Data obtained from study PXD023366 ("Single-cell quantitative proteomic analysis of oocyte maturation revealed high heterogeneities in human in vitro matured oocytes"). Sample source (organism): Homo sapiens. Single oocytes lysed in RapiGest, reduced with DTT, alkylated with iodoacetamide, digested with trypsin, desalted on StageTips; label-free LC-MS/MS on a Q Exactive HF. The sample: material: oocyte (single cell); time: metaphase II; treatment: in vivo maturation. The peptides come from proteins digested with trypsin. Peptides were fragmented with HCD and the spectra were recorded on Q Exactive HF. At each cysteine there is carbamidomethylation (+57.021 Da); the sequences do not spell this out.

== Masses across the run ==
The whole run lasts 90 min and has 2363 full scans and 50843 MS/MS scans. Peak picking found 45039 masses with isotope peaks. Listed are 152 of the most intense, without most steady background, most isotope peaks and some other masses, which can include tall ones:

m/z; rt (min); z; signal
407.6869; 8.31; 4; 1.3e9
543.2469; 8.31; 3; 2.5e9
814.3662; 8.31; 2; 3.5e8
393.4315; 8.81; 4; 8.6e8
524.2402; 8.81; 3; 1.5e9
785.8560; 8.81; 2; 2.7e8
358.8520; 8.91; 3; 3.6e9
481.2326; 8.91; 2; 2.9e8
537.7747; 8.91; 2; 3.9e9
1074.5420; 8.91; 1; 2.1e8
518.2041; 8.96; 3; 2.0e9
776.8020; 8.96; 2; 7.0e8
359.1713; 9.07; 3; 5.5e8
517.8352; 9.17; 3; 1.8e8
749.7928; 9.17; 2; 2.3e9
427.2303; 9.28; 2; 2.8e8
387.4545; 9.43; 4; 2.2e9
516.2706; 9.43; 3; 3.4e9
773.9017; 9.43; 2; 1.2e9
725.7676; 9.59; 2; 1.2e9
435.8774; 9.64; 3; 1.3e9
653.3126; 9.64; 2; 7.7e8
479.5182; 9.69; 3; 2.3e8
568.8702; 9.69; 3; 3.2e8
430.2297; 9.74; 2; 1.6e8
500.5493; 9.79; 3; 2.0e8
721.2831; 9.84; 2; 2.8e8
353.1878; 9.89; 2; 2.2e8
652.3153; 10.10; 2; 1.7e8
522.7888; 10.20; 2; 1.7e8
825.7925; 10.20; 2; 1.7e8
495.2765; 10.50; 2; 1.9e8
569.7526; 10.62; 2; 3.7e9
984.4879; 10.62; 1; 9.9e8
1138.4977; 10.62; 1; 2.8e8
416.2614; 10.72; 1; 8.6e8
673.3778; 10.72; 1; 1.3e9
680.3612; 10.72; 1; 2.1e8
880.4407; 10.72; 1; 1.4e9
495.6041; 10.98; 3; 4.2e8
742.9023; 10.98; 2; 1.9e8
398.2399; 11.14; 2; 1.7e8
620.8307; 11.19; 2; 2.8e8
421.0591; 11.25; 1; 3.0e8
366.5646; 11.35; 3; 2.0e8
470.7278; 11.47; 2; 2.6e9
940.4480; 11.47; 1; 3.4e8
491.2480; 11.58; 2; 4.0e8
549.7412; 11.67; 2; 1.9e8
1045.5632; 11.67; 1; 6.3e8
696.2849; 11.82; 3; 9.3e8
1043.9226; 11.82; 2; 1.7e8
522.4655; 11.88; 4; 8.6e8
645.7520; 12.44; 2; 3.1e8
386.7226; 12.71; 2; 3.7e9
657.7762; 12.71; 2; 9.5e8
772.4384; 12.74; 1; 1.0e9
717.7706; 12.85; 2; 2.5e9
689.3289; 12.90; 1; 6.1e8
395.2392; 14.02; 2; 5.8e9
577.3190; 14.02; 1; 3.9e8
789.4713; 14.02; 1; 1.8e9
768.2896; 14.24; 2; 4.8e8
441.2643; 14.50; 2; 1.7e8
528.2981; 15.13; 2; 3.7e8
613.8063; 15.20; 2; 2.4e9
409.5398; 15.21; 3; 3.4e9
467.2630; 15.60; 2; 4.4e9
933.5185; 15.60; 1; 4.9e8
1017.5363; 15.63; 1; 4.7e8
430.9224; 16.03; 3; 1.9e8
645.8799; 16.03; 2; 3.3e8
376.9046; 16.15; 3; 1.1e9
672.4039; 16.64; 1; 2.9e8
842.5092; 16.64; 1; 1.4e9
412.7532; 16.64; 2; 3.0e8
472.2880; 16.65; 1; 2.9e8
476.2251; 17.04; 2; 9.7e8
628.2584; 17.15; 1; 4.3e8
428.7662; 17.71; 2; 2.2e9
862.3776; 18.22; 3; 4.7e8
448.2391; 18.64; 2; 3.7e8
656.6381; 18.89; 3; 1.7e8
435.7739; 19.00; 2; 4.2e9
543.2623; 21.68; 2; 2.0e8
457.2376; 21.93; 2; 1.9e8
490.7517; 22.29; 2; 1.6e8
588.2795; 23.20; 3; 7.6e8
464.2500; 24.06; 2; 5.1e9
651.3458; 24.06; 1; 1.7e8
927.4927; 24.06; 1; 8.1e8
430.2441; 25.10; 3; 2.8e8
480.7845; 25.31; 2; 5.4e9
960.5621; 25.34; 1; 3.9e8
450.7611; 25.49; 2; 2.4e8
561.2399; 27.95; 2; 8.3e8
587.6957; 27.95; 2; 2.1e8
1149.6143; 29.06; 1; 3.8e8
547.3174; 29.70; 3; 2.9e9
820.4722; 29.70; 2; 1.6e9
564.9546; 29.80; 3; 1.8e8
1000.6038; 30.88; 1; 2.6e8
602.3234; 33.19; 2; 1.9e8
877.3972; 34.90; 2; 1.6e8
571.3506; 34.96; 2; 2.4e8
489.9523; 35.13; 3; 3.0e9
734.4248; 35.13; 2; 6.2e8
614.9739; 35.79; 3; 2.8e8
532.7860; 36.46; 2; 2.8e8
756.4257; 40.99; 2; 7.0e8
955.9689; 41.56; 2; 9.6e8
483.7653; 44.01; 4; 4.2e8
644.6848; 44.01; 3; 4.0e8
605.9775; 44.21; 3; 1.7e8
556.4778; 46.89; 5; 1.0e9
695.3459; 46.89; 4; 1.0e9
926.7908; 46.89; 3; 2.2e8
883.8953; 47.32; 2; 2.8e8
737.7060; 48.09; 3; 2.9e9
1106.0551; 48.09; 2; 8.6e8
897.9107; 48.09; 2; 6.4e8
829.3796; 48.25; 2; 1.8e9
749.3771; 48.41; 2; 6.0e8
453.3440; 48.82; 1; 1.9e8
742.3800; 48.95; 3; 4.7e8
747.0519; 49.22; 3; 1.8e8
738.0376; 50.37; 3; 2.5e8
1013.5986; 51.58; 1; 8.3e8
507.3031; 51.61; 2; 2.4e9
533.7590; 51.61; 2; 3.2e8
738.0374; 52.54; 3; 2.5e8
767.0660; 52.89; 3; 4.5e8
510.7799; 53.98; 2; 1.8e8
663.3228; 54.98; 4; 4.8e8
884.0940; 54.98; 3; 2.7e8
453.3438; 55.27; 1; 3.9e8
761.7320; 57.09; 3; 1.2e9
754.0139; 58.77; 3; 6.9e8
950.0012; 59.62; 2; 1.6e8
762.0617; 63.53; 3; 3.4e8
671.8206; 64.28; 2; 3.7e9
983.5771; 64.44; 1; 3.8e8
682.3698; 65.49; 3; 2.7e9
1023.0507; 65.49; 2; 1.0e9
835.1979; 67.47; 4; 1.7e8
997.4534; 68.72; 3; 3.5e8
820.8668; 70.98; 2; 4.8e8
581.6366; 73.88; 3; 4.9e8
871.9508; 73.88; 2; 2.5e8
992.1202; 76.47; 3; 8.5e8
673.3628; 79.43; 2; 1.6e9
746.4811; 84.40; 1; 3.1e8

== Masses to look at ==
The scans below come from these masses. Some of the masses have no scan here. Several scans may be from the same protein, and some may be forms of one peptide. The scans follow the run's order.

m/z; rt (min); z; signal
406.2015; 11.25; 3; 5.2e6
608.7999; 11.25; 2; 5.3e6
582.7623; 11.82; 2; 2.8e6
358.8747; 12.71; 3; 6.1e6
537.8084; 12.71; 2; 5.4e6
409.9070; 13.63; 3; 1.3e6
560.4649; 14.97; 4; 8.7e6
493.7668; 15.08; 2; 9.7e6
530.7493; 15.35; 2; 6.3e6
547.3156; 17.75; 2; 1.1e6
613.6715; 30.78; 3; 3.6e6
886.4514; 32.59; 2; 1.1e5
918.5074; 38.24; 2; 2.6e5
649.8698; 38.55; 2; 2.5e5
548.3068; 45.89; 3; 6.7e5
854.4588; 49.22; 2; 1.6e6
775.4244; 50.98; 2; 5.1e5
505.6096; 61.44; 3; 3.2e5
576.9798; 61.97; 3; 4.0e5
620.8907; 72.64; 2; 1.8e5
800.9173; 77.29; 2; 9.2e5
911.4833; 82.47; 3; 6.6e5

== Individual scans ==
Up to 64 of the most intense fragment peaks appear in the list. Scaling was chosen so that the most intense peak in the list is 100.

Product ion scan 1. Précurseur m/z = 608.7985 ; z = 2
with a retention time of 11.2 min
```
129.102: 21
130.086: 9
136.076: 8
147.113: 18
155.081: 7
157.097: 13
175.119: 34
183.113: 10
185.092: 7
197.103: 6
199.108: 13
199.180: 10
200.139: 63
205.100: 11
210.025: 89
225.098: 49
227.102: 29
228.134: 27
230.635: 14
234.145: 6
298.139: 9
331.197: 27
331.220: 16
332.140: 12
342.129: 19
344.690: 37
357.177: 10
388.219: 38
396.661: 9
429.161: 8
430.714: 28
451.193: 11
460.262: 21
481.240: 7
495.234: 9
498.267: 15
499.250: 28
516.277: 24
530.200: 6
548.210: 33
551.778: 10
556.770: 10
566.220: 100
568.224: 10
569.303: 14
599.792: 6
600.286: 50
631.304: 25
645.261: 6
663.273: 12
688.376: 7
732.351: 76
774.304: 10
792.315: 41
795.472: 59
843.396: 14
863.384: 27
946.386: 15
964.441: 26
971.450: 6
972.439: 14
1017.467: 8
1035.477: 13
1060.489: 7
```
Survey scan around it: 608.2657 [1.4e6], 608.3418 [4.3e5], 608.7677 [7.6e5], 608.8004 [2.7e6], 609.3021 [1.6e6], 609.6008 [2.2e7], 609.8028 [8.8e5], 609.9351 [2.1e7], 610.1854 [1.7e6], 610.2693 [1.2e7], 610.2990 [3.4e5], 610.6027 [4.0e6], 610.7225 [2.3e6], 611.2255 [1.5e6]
Best match: NLEGDLDERR
Certainty: confident
Protein: Cyclin-I2 (CCNI2, Q6ZMN8)
Fragment annotation:
175.12 y1+
331.22 y2+
460.26 y3+
688.38 y5+
344.69 y5++
430.71 y7++
495.23 y8++
551.78 y9++
228.13 b2+
357.18 b3+
843.40 y7-NH3+
971.45 y8-H2O+
972.44 y8-NH3+
200.14 a2+
599.79 p-H2O++
600.29 p-NH3++

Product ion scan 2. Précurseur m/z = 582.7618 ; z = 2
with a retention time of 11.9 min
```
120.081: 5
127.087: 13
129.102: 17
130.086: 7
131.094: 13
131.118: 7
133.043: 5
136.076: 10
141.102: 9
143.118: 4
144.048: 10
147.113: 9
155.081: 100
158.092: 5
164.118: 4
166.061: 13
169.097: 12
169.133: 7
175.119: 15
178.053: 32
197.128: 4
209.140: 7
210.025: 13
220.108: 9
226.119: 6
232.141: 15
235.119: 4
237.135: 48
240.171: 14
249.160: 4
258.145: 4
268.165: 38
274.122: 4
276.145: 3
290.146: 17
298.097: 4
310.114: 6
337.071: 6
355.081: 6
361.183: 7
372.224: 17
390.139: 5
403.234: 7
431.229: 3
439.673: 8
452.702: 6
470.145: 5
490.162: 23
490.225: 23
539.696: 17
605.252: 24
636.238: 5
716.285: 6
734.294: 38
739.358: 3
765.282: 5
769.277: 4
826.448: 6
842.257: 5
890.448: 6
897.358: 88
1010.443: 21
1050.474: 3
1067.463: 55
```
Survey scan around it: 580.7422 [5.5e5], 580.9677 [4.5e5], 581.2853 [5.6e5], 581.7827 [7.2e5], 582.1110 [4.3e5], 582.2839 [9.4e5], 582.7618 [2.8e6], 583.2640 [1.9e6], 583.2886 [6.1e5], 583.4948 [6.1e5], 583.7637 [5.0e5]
Best match: PGIYEDEEGR
Certainty: confident
Protein: T-cell leukemia/lymphoma protein 1B (TCL1B, O95988)
Fragment annotation:
175.12 y1+
232.14 y2+
361.18 y3+
490.23 y4+
605.25 y5+
734.29 y6+
897.36 y7+
1010.44 y8+
1067.46 y9+
155.08 b2+
268.17 b3+
431.23 b4+
158.09 y1-NH3+
716.29 y6-H2O+
127.09 a2+
240.17 a3+
403.23 a4+
136.08 Y immonium

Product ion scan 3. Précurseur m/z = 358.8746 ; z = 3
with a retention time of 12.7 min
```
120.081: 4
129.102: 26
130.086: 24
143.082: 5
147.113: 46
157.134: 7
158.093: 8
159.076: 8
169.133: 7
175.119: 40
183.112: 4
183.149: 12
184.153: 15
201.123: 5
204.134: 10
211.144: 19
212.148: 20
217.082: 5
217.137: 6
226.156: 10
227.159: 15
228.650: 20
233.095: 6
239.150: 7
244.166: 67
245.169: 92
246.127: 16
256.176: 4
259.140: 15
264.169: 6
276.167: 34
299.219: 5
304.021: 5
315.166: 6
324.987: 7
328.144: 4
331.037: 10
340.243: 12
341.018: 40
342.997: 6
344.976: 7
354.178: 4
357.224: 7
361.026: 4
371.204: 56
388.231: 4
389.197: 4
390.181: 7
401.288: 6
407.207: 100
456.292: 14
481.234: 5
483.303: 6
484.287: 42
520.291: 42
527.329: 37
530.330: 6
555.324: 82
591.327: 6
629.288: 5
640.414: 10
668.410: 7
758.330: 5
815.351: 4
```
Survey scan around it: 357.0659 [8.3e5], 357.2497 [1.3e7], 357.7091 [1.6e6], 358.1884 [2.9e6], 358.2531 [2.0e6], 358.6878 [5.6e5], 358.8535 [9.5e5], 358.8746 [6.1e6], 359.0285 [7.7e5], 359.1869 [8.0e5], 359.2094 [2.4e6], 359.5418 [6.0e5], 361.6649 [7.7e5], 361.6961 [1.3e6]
Best match: VRDIAIMTR
Certainty: confident
Protein: ATPase family AAA domain-containing protein 3C (ATAD3C, Q5T2N8)
Fragment annotation:
175.12 y1+
276.17 y2+
407.21 y3+
520.29 y4+
591.33 y5+
256.18 b2+
371.20 b3+
484.29 b4+
555.32 b5+
668.41 b6+
158.09 y1-NH3+
259.14 y2-NH3+
389.20 y3-H2O+
390.18 y3-NH3+
239.15 b2-NH3+
120.08 b2-NH3++
354.18 b3-NH3+
456.29 a4+
527.33 a5+
640.41 a6+
233.10 int(MT)

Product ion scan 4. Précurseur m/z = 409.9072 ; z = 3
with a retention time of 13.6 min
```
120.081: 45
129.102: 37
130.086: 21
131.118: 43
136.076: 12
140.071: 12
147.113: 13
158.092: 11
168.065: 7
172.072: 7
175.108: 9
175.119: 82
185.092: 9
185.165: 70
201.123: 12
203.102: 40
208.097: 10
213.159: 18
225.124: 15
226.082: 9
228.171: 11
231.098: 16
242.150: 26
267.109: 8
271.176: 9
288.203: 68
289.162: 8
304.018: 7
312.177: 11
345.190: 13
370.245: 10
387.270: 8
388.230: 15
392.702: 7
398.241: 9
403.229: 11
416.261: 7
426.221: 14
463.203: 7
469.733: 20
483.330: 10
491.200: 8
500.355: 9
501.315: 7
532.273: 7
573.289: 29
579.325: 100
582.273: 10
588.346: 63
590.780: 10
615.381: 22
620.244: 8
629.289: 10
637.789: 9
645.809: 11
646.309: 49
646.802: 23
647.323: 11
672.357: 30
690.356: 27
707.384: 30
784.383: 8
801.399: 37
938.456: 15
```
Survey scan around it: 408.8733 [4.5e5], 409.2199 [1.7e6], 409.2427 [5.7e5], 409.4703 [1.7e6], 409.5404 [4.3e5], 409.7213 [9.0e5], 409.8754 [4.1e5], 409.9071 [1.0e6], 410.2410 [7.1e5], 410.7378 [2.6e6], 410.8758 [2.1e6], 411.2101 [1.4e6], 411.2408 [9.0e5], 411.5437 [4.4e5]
Best match: LKQLVNEDLR
Certainty: confident
Protein: ATPase family AAA domain-containing protein 3C (ATAD3C, Q5T2N8)
Fragment annotation:
175.12 y1+
288.20 y2+
403.23 y3+
532.27 y4+
646.31 y5+
370.25 b3+
483.33 b4+
158.09 y1-NH3+
271.18 y2-NH3+
629.29 y5-NH3+

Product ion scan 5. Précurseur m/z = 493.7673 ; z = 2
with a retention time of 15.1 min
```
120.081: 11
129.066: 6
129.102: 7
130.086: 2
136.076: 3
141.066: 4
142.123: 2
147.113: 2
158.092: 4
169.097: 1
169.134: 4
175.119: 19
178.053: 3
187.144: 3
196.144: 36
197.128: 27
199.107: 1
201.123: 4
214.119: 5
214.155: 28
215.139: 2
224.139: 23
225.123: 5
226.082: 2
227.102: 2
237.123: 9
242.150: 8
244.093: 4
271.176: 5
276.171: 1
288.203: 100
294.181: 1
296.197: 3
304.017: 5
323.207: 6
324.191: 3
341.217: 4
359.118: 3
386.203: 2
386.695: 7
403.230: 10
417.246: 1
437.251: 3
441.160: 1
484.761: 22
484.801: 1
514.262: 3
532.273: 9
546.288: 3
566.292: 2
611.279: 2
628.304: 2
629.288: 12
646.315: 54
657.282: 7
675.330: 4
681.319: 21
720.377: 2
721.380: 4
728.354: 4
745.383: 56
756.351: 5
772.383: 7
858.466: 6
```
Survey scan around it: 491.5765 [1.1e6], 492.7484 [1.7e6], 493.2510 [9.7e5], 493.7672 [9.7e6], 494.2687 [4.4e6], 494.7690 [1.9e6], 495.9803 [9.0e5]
Compared with scan 4, the neutral mass is about 241.18 Da lighter. Recurring here: that scan's y1+, y2+, y3+, y4+ and y5+. Moved by the same mass: scan 4's b4+ to 242.15 (b2+ here).
Best match: QLVNEDLR
Certainty: confident
Protein: ATPase family AAA domain-containing protein 3C (ATAD3C, Q5T2N8)
Fragment annotation:
175.12 y1+
288.20 y2+
403.23 y3+
532.27 y4+
646.32 y5+
745.38 y6+
858.47 y7+
242.15 b2+
341.22 b3+
158.09 y1-NH3+
271.18 y2-NH3+
386.20 y3-NH3+
514.26 y4-H2O+
628.30 y5-H2O+
629.29 y5-NH3+
728.35 y6-NH3+
224.14 b2-H2O+
225.12 b2-NH3+
323.21 b3-H2O+
324.19 b3-NH3+
437.25 b4-H2O+
566.29 b5-H2O+
681.32 b6-H2O+
214.16 a2+
484.76 p-H2O++
214.12 int(VN)
226.08 int(NE-H2O)
244.09 int(NE)
359.12 int(NED)

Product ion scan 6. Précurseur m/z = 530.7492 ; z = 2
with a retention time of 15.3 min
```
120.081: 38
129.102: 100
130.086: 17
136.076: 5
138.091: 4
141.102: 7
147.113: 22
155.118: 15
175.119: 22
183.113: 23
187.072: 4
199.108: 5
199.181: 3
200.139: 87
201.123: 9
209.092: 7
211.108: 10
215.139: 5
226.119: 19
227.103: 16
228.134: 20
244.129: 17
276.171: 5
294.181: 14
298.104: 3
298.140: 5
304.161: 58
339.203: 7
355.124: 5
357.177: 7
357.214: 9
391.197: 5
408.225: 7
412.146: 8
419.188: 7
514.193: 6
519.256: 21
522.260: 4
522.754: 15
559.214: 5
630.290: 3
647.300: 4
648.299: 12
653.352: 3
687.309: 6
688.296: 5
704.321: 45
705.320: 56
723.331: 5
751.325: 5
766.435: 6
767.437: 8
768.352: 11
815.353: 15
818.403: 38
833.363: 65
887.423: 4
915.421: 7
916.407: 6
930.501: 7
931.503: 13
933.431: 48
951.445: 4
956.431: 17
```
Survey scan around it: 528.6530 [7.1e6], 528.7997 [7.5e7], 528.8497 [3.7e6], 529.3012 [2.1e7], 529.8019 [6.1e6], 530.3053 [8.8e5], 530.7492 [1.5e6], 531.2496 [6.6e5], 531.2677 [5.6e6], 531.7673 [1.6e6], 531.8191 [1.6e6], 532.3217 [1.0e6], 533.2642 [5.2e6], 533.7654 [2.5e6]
Relative to scan 1, the neutral mass is about 156.10 Da lighter. Recurring here: that scan's b2+, b3+ and y1+. Shifted by that mass: scan 1's y3+ to 304.16 (y2+ here).
Best match: NLEGDLDER
Certainty: confident
Protein: Cyclin-I2 (CCNI2, Q6ZMN8)
Fragment annotation:
175.12 y1+
304.16 y2+
419.19 y3+
647.30 y5+
704.32 y6+
833.36 y7+
228.13 b2+
357.18 b3+
815.35 y7-H2O+
211.11 b2-NH3+
200.14 a2+

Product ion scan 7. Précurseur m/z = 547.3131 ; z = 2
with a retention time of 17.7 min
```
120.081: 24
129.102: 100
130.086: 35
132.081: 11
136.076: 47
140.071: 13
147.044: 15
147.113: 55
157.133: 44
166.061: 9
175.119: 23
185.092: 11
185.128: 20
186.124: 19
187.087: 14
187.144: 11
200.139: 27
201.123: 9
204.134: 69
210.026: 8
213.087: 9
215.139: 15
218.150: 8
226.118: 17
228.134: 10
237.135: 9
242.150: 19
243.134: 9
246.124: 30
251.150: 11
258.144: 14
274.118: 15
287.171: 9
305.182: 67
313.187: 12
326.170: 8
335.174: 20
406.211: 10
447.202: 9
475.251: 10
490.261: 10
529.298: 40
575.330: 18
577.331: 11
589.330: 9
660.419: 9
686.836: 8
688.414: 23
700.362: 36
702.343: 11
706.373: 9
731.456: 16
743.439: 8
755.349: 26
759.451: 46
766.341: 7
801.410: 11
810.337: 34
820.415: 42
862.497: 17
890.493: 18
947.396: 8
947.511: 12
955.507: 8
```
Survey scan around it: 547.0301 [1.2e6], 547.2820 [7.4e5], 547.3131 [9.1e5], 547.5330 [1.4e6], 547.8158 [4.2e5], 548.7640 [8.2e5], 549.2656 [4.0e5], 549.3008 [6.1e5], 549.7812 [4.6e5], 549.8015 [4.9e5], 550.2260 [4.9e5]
Best match: RATVFLAMGK
Certainty: confident
Protein: DnaJ homolog subfamily C member 3 (DNAJC3, Q13217)
Fragment annotation:
147.11 y1+
204.13 y2+
335.17 y3+
406.21 y4+
575.33 b5+
688.41 b6+
759.45 b7+
890.49 b8+
947.51 b9+
129.10 y1-H2O+
130.09 y1-NH3+
186.12 y2-H2O+
660.42 a6+
731.46 a7+
862.50 a8+
120.08 F immonium

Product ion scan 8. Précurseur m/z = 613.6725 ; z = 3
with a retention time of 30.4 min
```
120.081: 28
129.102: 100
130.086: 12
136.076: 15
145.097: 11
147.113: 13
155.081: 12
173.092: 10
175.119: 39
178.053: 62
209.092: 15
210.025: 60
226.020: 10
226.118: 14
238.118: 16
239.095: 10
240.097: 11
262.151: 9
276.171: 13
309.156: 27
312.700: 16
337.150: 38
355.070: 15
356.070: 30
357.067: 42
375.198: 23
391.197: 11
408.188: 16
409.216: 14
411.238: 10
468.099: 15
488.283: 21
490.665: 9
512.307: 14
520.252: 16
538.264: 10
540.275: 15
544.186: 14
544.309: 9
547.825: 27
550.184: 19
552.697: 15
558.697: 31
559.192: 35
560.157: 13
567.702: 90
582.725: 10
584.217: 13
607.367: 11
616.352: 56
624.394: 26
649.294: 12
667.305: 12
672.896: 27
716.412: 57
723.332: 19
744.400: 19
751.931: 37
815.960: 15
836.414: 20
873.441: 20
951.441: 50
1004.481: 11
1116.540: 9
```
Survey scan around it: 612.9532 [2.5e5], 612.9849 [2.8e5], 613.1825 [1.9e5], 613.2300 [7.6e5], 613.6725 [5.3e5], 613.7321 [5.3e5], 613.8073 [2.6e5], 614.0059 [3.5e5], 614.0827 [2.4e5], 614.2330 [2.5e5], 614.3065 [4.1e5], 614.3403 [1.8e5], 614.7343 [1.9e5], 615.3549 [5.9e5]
Best match: [-17.0265]-QPGAASLHAASAAVPVRPR
Certainty: confident
Protein: Cyclin-I2 (CCNI2, Q6ZMN8)
Fragment annotation:
175.12 y1+
624.39 y5+
312.70 y5++
512.31 y10++
547.83 y11++
616.35 y12++
672.90 y13++
716.41 y14++
751.93 y15++
815.96 y17++
544.31 y17+++
209.09 b2+
337.15 b4+
408.19 b5+
1116.54 b13+
607.37 y5-NH3+
238.12 a3+
309.16 a4+
226.12 int(PGA)
409.22 int(ASLH)

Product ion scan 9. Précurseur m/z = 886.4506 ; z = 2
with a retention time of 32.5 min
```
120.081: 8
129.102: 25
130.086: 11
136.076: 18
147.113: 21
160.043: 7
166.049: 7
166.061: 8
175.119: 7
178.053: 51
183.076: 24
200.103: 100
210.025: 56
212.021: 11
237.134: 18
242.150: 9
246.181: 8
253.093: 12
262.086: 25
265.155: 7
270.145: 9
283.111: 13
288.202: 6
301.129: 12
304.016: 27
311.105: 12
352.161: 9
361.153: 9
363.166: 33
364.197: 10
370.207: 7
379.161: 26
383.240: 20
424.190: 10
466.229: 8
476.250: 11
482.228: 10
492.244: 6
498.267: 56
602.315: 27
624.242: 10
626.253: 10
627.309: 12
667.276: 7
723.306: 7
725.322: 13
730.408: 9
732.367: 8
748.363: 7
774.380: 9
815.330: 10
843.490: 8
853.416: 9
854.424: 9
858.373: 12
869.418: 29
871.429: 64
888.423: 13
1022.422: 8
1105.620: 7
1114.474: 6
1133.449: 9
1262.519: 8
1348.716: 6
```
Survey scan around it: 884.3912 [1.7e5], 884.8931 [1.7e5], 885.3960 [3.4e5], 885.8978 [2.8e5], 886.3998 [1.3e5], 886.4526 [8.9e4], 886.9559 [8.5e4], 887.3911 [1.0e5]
Best match: M[+15.9949]YLNEYVLKPATEGK
Certainty: probable
Protein: ATPase family AAA domain-containing protein 3C (ATAD3C, Q5T2N8)
Fragment annotation:
147.11 y1+
602.32 y6+
730.41 y7+
843.49 y8+
1105.62 y10+
1348.72 y12+
311.11 b2+
424.19 b3+
667.28 b5+
129.10 y1-H2O+
130.09 y1-NH3+
283.11 a2+
136.08 Y immonium

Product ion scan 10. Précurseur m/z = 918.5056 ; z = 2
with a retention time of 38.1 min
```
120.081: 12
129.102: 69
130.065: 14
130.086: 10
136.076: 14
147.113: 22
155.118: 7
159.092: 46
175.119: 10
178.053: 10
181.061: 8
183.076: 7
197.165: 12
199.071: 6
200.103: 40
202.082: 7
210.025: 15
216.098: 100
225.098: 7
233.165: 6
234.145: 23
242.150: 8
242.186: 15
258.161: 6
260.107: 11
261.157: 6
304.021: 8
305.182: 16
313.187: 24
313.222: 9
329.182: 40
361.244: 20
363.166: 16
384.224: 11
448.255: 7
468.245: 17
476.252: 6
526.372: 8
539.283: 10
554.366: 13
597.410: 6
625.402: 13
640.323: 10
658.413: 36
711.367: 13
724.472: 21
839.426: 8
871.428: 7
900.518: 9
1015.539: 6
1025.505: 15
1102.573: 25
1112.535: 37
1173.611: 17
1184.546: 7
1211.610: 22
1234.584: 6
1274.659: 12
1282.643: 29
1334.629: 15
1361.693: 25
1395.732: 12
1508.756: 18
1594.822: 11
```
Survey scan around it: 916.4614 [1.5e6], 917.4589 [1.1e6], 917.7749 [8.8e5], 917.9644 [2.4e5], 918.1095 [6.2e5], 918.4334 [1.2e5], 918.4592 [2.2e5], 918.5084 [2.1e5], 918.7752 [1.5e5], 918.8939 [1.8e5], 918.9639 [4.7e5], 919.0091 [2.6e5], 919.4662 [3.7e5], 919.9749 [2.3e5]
Best match: KIAQLAVSWQATAYASK
Certainty: confident
Protein: ATPase family AAA domain-containing protein 3C (ATAD3C, Q5T2N8)
Fragment annotation:
147.11 y1+
234.15 y2+
305.18 y3+
468.25 y4+
539.28 y5+
640.32 y6+
711.37 y7+
839.43 y8+
1025.51 y9+
1112.54 y10+
1211.61 y11+
1282.64 y12+
1395.73 y13+
1594.82 y15+
242.19 b2+
313.22 b3+
554.37 b5+
625.40 b6+
724.47 b7+
129.10 y1-H2O+
130.09 y1-NH3+
526.37 a5+
597.41 a6+
313.19 int(IAQ)
384.22 int(AQLA)
136.08 Y immonium
159.09 W immonium

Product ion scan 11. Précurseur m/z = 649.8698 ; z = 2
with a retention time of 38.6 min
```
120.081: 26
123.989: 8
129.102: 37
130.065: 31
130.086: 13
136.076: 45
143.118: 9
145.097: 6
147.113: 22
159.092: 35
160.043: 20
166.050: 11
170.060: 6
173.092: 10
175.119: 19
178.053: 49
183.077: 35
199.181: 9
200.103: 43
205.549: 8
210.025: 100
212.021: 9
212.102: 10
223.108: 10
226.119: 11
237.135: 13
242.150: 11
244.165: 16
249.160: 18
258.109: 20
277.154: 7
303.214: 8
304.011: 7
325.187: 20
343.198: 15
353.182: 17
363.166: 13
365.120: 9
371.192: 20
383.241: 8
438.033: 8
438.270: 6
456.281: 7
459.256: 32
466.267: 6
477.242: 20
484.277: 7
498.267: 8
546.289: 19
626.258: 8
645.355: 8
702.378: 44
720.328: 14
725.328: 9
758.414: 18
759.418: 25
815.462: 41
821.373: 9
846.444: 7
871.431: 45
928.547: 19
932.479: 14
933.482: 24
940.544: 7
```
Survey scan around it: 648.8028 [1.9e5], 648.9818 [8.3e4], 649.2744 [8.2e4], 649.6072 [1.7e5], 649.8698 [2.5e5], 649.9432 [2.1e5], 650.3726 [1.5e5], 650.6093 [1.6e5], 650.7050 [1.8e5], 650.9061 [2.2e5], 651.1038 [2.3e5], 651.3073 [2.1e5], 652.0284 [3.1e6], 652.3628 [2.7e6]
Best match: EAGLILGVSPSAGK
Certainty: confident
Protein: DnaJ homolog subfamily C member 15 (DNAJC15, Q9Y5T4)
Fragment annotation:
147.11 y1+
459.26 y5+
546.29 y6+
645.36 y7+
702.38 y8+
815.46 y9+
928.55 y10+
258.11 b3+
371.19 b4+
484.28 b5+
129.10 y1-H2O+
130.09 y1-NH3+
183.08 b2-H2O+
353.18 b4-H2O+
466.27 b5-H2O+
173.09 a2+
343.20 a4+
456.28 a5+
242.15 int(AGL)

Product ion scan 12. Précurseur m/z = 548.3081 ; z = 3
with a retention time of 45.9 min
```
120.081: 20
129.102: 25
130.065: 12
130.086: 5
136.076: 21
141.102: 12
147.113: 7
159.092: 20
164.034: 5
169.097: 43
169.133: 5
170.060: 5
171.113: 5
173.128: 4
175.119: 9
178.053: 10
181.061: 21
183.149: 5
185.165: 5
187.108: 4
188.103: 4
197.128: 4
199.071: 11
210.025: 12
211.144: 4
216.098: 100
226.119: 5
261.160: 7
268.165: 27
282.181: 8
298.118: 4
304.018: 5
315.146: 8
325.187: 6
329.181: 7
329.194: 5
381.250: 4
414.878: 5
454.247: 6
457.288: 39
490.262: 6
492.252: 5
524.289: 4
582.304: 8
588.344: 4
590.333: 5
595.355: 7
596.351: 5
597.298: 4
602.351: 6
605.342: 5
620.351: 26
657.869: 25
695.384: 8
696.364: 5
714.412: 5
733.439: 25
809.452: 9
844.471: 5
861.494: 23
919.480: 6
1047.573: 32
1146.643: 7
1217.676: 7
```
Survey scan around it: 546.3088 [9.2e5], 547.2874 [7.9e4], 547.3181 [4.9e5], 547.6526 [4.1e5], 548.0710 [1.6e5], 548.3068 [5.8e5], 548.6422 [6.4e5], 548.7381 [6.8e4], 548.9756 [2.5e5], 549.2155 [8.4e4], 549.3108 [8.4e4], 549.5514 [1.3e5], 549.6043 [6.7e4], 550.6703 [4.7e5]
Best match: SQLPAVWQLYPGRK
Certainty: confident
Protein: T-cell leukemia/lymphoma protein 1B (TCL1B, O95988)
Fragment annotation:
147.11 y1+
457.29 y4+
620.35 y5+
733.44 y6+
861.49 y7+
1047.57 y8+
524.29 y8++
1146.64 y9+
1217.68 y10+
657.87 y11++
714.41 y12++
216.10 b2+
329.18 b3+
129.10 y1-H2O+
130.09 y1-NH3+
844.47 y7-NH3+
199.07 b2-NH3+
188.10 a2+
141.10 int(PA-CO)
169.10 int(PA)
171.11 int(AV)
183.15 int(LP-CO)
211.14 int(LP)
268.17 int(PAV)
282.18 int(LPA)
315.15 int(WQ)
381.25 int(LPAV)
454.25 int(PAVW)
582.30 int(PAVWQ)
695.38 int(PAVWQL)
136.08 Y immonium
159.09 W immonium

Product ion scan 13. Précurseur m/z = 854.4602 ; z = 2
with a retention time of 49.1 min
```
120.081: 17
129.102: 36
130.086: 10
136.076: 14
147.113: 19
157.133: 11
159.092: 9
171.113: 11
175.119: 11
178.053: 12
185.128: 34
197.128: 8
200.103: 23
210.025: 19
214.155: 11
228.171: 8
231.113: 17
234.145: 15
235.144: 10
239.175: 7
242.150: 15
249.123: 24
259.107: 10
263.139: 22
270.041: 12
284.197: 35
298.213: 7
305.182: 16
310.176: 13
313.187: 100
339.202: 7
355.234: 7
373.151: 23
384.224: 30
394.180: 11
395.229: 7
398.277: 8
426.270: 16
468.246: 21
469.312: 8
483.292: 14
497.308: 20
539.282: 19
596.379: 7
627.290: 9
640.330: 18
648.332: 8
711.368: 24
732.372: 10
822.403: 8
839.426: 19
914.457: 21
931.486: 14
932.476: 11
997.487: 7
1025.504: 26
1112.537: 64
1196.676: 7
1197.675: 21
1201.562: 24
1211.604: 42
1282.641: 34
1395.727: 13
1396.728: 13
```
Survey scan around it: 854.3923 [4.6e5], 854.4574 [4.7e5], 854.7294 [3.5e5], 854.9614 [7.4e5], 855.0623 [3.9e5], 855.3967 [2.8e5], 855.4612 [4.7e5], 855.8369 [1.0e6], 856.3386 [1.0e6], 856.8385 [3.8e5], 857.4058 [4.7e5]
Compared with scan 10, the neutral mass is about 128.09 Da lighter. The peaks in common include scan 10's y6+, y7+, y8+, y9+, y10+, y11+, y12+ and y13+. Moved by the same mass: that scan's b3+ to 185.13 (b2+ here), b5+ to 426.27 (b4+ here), b6+ to 497.31 (b5+ here), b7+ to 596.38 (b6+ here).
Best match: IAQLAVSWQATAYASK
Certainty: confident
Protein: ATPase family AAA domain-containing protein 3C (ATAD3C, Q5T2N8) (or a close relative)
Fragment annotation:
147.11 y1+
234.15 y2+
305.18 y3+
468.25 y4+
539.28 y5+
640.33 y6+
711.37 y7+
839.43 y8+
1025.50 y9+
1112.54 y10+
1211.60 y11+
1282.64 y12+
1395.73 y13+
185.13 b2+
313.19 b3+
426.27 b4+
497.31 b5+
596.38 b6+
129.10 y1-H2O+
130.09 y1-NH3+
822.40 y8-NH3+
157.13 a2+
398.28 a4+
469.31 a5+
171.11 int(AV)
200.10 int(AQ)
214.16 int(QL-CO)
242.15 int(QL)
284.20 int(LAV)
384.22 int(AQLA)
136.08 Y immonium
159.09 W immonium
1396.73 y13+ 13C

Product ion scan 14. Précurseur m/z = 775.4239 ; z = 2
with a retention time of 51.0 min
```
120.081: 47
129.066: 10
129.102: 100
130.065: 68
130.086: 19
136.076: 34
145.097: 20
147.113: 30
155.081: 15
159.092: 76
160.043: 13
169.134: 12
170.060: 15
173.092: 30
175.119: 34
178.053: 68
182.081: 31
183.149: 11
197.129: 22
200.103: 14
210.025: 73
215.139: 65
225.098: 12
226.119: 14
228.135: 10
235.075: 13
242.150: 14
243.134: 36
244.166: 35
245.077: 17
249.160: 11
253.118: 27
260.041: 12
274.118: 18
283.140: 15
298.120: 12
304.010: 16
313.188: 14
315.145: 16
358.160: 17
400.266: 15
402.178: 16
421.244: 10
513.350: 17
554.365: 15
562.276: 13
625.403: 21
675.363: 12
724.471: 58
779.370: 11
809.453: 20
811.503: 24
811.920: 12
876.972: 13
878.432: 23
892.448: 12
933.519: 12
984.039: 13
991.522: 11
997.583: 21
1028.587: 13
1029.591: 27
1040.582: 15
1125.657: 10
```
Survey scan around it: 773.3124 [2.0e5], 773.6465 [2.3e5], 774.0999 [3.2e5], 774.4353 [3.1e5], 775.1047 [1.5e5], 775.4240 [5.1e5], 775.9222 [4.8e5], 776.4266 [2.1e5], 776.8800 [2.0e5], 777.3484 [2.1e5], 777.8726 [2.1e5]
Relative to scan 10, the neutral mass is about 286.16 Da lighter. Shared peaks include scan 10's b5+, b6+ and b7+. Moved by the same mass: that scan's y4+ to 182.08 (y1+ here), y5+ to 253.12 (y2+ here).
Best match: KIAQLAVSWQATAY
Certainty: confident
Protein: ATPase family AAA domain-containing protein 3C (ATAD3C, Q5T2N8)
Fragment annotation:
182.08 y1+
253.12 y2+
554.37 b5+
625.40 b6+
724.47 b7+
811.50 b8+
997.58 b9+
313.19 int(IAQ)
402.18 int(SWQ)
136.08 Y immonium
159.09 W immonium

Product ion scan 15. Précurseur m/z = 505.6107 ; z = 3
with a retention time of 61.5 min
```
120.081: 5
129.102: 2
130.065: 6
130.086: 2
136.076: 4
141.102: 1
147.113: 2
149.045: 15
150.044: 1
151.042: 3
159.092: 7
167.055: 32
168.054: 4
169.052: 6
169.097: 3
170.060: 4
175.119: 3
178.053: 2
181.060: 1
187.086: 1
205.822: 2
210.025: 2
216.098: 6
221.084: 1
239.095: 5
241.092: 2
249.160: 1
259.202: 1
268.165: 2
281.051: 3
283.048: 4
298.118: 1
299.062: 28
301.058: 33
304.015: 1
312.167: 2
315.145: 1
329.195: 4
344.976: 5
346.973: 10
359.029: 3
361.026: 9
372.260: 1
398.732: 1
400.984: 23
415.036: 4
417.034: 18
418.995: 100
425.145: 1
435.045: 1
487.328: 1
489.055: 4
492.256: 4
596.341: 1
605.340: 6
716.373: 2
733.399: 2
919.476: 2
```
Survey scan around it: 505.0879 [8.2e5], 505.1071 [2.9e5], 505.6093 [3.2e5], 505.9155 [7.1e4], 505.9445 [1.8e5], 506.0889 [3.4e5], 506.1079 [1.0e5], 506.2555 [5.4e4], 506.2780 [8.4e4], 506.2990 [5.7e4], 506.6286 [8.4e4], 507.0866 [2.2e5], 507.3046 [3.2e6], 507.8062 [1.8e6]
Against scan 12, this peptide measures about 128.09 Da lighter. Recurring here: scan 12's b2+. Shifted by that mass: scan 12's y4+ to 329.20 (y3+ here), y5+ to 492.26 (y4+ here), y6+ to 605.34 (y5+ here), y7+ to 733.40 (y6+ here), y8+ to 919.48 (y7+ here).
Best match: SQLPAVWQLYPGR
Certainty: probable
Protein: T-cell leukemia/lymphoma protein 1B (TCL1B, O95988)
Fragment annotation:
175.12 y1+
329.20 y3+
492.26 y4+
605.34 y5+
733.40 y6+
919.48 y7+
216.10 b2+
596.34 b6+
312.17 y3-NH3+
716.37 y6-NH3+
136.08 Y immonium
159.09 W immonium

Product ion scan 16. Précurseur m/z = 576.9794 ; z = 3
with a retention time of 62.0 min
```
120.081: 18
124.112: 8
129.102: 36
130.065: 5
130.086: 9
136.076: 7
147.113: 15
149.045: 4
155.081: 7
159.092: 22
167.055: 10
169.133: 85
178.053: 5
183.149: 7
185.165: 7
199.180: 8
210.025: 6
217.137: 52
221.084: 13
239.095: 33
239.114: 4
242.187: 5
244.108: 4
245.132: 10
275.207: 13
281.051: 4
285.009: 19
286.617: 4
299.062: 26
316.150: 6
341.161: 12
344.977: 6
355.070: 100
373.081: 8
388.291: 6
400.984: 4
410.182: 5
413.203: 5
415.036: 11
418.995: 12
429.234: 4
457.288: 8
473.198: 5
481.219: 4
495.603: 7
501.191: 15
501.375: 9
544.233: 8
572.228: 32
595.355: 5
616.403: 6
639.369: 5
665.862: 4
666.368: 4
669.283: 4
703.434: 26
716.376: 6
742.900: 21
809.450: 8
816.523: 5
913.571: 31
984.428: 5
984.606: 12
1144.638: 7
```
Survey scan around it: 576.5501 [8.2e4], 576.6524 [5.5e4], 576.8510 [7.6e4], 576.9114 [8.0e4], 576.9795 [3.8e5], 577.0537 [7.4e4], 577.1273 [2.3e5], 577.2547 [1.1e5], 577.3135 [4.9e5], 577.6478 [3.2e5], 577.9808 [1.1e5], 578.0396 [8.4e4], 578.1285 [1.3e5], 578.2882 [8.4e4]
Best match: LMPGWCAPISDLLKK
Certainty: confident
Protein: Cyclin-I2 (CCNI2, Q6ZMN8)
Fragment annotation:
147.11 y1+
275.21 y2+
388.29 y3+
501.38 y4+
616.40 y5+
703.43 y6+
816.52 y7+
913.57 y8+
457.29 y8++
984.61 y9+
1144.64 y10+
665.86 y11++
742.90 y13++
495.60 y13+++
245.13 b2+
129.10 y1-H2O+
130.09 y1-NH3+
217.14 a2+
316.15 int(ISD)
341.16 int(PGW)
413.20 int(PISD)
429.23 int(ISDL)
501.19 int(PGWC)
572.23 int(PGWCA)
639.37 int(PISDLL)
669.28 int(PGWCAP)
159.09 W immonium
666.37 y11++ 13C

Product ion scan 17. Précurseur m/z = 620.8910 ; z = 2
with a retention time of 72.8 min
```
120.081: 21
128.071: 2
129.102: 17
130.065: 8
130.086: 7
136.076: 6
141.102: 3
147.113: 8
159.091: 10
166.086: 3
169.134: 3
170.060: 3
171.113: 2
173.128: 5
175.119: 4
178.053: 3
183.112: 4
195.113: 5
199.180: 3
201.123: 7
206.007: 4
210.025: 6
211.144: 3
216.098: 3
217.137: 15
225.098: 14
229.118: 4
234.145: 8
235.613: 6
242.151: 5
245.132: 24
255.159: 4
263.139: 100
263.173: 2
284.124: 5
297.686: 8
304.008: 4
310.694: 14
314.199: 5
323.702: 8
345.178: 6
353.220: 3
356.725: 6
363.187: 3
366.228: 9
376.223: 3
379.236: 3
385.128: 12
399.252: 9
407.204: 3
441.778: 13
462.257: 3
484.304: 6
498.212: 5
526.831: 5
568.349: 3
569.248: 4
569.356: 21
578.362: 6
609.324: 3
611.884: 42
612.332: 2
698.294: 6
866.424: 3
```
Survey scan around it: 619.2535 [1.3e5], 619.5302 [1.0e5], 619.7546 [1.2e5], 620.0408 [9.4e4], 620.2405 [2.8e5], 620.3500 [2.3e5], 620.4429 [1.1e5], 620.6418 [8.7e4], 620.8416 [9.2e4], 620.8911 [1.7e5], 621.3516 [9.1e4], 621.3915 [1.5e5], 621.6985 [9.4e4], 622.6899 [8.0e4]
Best match: none found

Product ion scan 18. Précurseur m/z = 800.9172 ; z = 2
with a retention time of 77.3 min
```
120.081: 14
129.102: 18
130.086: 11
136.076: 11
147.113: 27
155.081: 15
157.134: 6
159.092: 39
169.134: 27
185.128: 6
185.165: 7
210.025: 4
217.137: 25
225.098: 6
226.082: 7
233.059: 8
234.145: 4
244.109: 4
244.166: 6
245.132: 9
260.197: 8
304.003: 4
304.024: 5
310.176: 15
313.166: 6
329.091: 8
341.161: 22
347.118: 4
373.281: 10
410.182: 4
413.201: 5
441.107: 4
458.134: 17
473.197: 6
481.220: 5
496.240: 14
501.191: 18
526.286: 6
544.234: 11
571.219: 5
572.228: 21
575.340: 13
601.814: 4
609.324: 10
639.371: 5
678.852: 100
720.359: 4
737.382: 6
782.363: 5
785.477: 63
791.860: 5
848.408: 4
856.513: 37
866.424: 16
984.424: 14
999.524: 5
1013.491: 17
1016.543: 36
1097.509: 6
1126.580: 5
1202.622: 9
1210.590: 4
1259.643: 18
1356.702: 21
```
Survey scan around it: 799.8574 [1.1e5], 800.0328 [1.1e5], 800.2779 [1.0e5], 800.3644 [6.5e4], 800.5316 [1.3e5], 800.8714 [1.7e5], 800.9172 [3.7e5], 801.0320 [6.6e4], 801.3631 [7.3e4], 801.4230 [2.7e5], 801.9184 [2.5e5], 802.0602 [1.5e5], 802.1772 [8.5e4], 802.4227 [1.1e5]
Against scan 16, the neutral mass is about 128.10 Da lighter. Recurring here: that scan's b2+ and y1+. Moved by the same mass: that scan's y3+ to 260.20 (y2+ here), y4+ to 373.28 (y3+ here), y6+ to 575.34 (y5+ here), y8+ to 785.48 (y7+ here), y9+ to 856.51 (y8+ here).
Best match: LMPGWCAPISDLLK
Certainty: confident
Protein: Cyclin-I2 (CCNI2, Q6ZMN8)
Fragment annotation:
147.11 y1+
260.20 y2+
373.28 y3+
575.34 y5+
785.48 y7+
856.51 y8+
1016.54 y9+
1202.62 y10+
601.81 y10++
1259.64 y11+
1356.70 y12+
678.85 y12++
245.13 b2+
129.10 y1-H2O+
130.09 y1-NH3+
999.52 y9-NH3+
217.14 a2+
155.08 int(PG)
244.11 int(GW)
341.16 int(PGW)
347.12 int(WC)
413.20 int(PISD)
501.19 int(PGWC)
526.29 int(PISDL)
572.23 int(PGWCA)
639.37 int(PISDLL)
159.09 W immonium

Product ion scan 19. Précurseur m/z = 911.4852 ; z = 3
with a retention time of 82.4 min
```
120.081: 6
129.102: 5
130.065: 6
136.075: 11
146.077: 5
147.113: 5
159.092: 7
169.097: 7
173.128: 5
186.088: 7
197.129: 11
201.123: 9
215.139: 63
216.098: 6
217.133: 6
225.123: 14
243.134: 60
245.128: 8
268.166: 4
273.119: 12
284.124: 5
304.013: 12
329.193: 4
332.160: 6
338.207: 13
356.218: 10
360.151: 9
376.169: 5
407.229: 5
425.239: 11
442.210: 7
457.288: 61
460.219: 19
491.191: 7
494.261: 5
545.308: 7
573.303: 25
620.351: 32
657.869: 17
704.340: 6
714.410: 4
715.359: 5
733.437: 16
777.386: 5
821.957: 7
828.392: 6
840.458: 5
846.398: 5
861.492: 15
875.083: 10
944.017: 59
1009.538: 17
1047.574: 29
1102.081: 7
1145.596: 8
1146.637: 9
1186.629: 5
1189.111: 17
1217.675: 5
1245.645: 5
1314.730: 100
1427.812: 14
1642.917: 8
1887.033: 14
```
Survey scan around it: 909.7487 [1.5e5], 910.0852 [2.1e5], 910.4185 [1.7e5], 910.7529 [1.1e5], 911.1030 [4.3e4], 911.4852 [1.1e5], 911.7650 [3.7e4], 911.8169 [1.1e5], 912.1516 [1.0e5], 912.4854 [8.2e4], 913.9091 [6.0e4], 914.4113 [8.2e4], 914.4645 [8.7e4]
Relative to scan 12, the neutral mass is about 1089.53 Da heavier. The peaks in common include scan 12's y5+, y6+, y7+, y8+, y9+, y10+, y11++ and y12++.
Best match: ELLSSGQMPFSQLPAVWQLYPGRK
Certainty: confident
Protein: T-cell leukemia/lymphoma protein 1B (TCL1B, O95988)
Fragment annotation:
147.11 y1+
457.29 y4+
620.35 y5+
733.44 y6+
861.49 y7+
1047.57 y8+
1146.64 y9+
1217.68 y10+
1314.73 y11+
657.87 y11++
1427.81 y12+
714.41 y12++
1642.92 y14+
821.96 y14++
1887.03 y16+
944.02 y16++
1009.54 y17++
1102.08 y19++
1145.60 y20++
1189.11 y21++
1245.65 y22++
243.13 b2+
356.22 b3+
715.36 b7+
846.40 b8+
129.10 y1-H2O+
225.12 b2-H2O+
338.21 b3-H2O+
425.24 b4-H2O+
828.39 b8-H2O+
215.14 a2+
169.10 int(PA)
173.13 int(LS-CO)
186.09 int(GQ)
201.12 int(LS)
216.10 int(SQ)
217.13 int(PF-CO)
245.13 int(PF)
268.17 int(PAV)
273.12 int(SGQ)
332.16 int(PFS)
360.15 int(SSGQ)
376.17 int(MPF)
460.22 int(PFSQ)
573.30 int(PFSQL)
120.08 F immonium
136.08 Y immonium
159.09 W immonium

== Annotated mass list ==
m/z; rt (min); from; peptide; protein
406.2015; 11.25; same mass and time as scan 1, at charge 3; NLEGDLDERR; CCNI2
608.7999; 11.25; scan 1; NLEGDLDERR; CCNI2
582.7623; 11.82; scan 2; PGIYEDEEGR; TCL1B
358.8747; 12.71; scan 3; VRDIAIMTR; ATAD3C
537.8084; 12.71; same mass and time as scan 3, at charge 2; VRDIAIMTR; ATAD3C
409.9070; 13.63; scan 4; LKQLVNEDLR; ATAD3C
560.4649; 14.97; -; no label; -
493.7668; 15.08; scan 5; QLVNEDLR; ATAD3C
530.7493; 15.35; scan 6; NLEGDLDER; CCNI2
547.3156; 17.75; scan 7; RATVFLAMGK; DNAJC3
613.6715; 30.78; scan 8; [-17.0265]-QPGAASLHAASAAVPVRPR; CCNI2
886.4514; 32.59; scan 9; M[+15.9949]YLNEYVLKPATEGK; ATAD3C
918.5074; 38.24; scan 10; KIAQLAVSWQATAYASK; ATAD3C
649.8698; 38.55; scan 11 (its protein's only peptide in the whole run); EAGLILGVSPSAGK; DNAJC15 (rests on one peptide)
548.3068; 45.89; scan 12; SQLPAVWQLYPGRK; TCL1B
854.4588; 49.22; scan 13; IAQLAVSWQATAYASK; ATAD3C (or a close relative)
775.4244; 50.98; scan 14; KIAQLAVSWQATAY; ATAD3C
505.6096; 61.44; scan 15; SQLPAVWQLYPGR; TCL1B
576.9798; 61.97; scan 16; LMPGWCAPISDLLKK; CCNI2
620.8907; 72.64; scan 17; no label; -
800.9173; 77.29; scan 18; LMPGWCAPISDLLK; CCNI2
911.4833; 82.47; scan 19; ELLSSGQMPFSQLPAVWQLYPGRK; TCL1B

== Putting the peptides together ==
- Scans 1, 6, 8, 16 and 18: 5 peptides of Cyclin-I2 (CCNI2, Q6ZMN8). These scans cover residues 61-79, 112-121 and 319-333 of its 369 residues.
- Scans 2, 12, 15 and 19: 4 peptides of T-cell leukemia/lymphoma protein 1B (TCL1B, O95988). These scans cover residues 21-30 and 72-95 of its 128 residues.
- Scans 3, 4, 5, 9, 10, 13 and 14: 7 peptides of ATPase family AAA domain-containing protein 3C (ATAD3C, Q5T2N8). These scans cover residues 24-33, 153-161, 312-326 and 354-370 of its 411 residues. 1 of the peptides could also come from a close relative.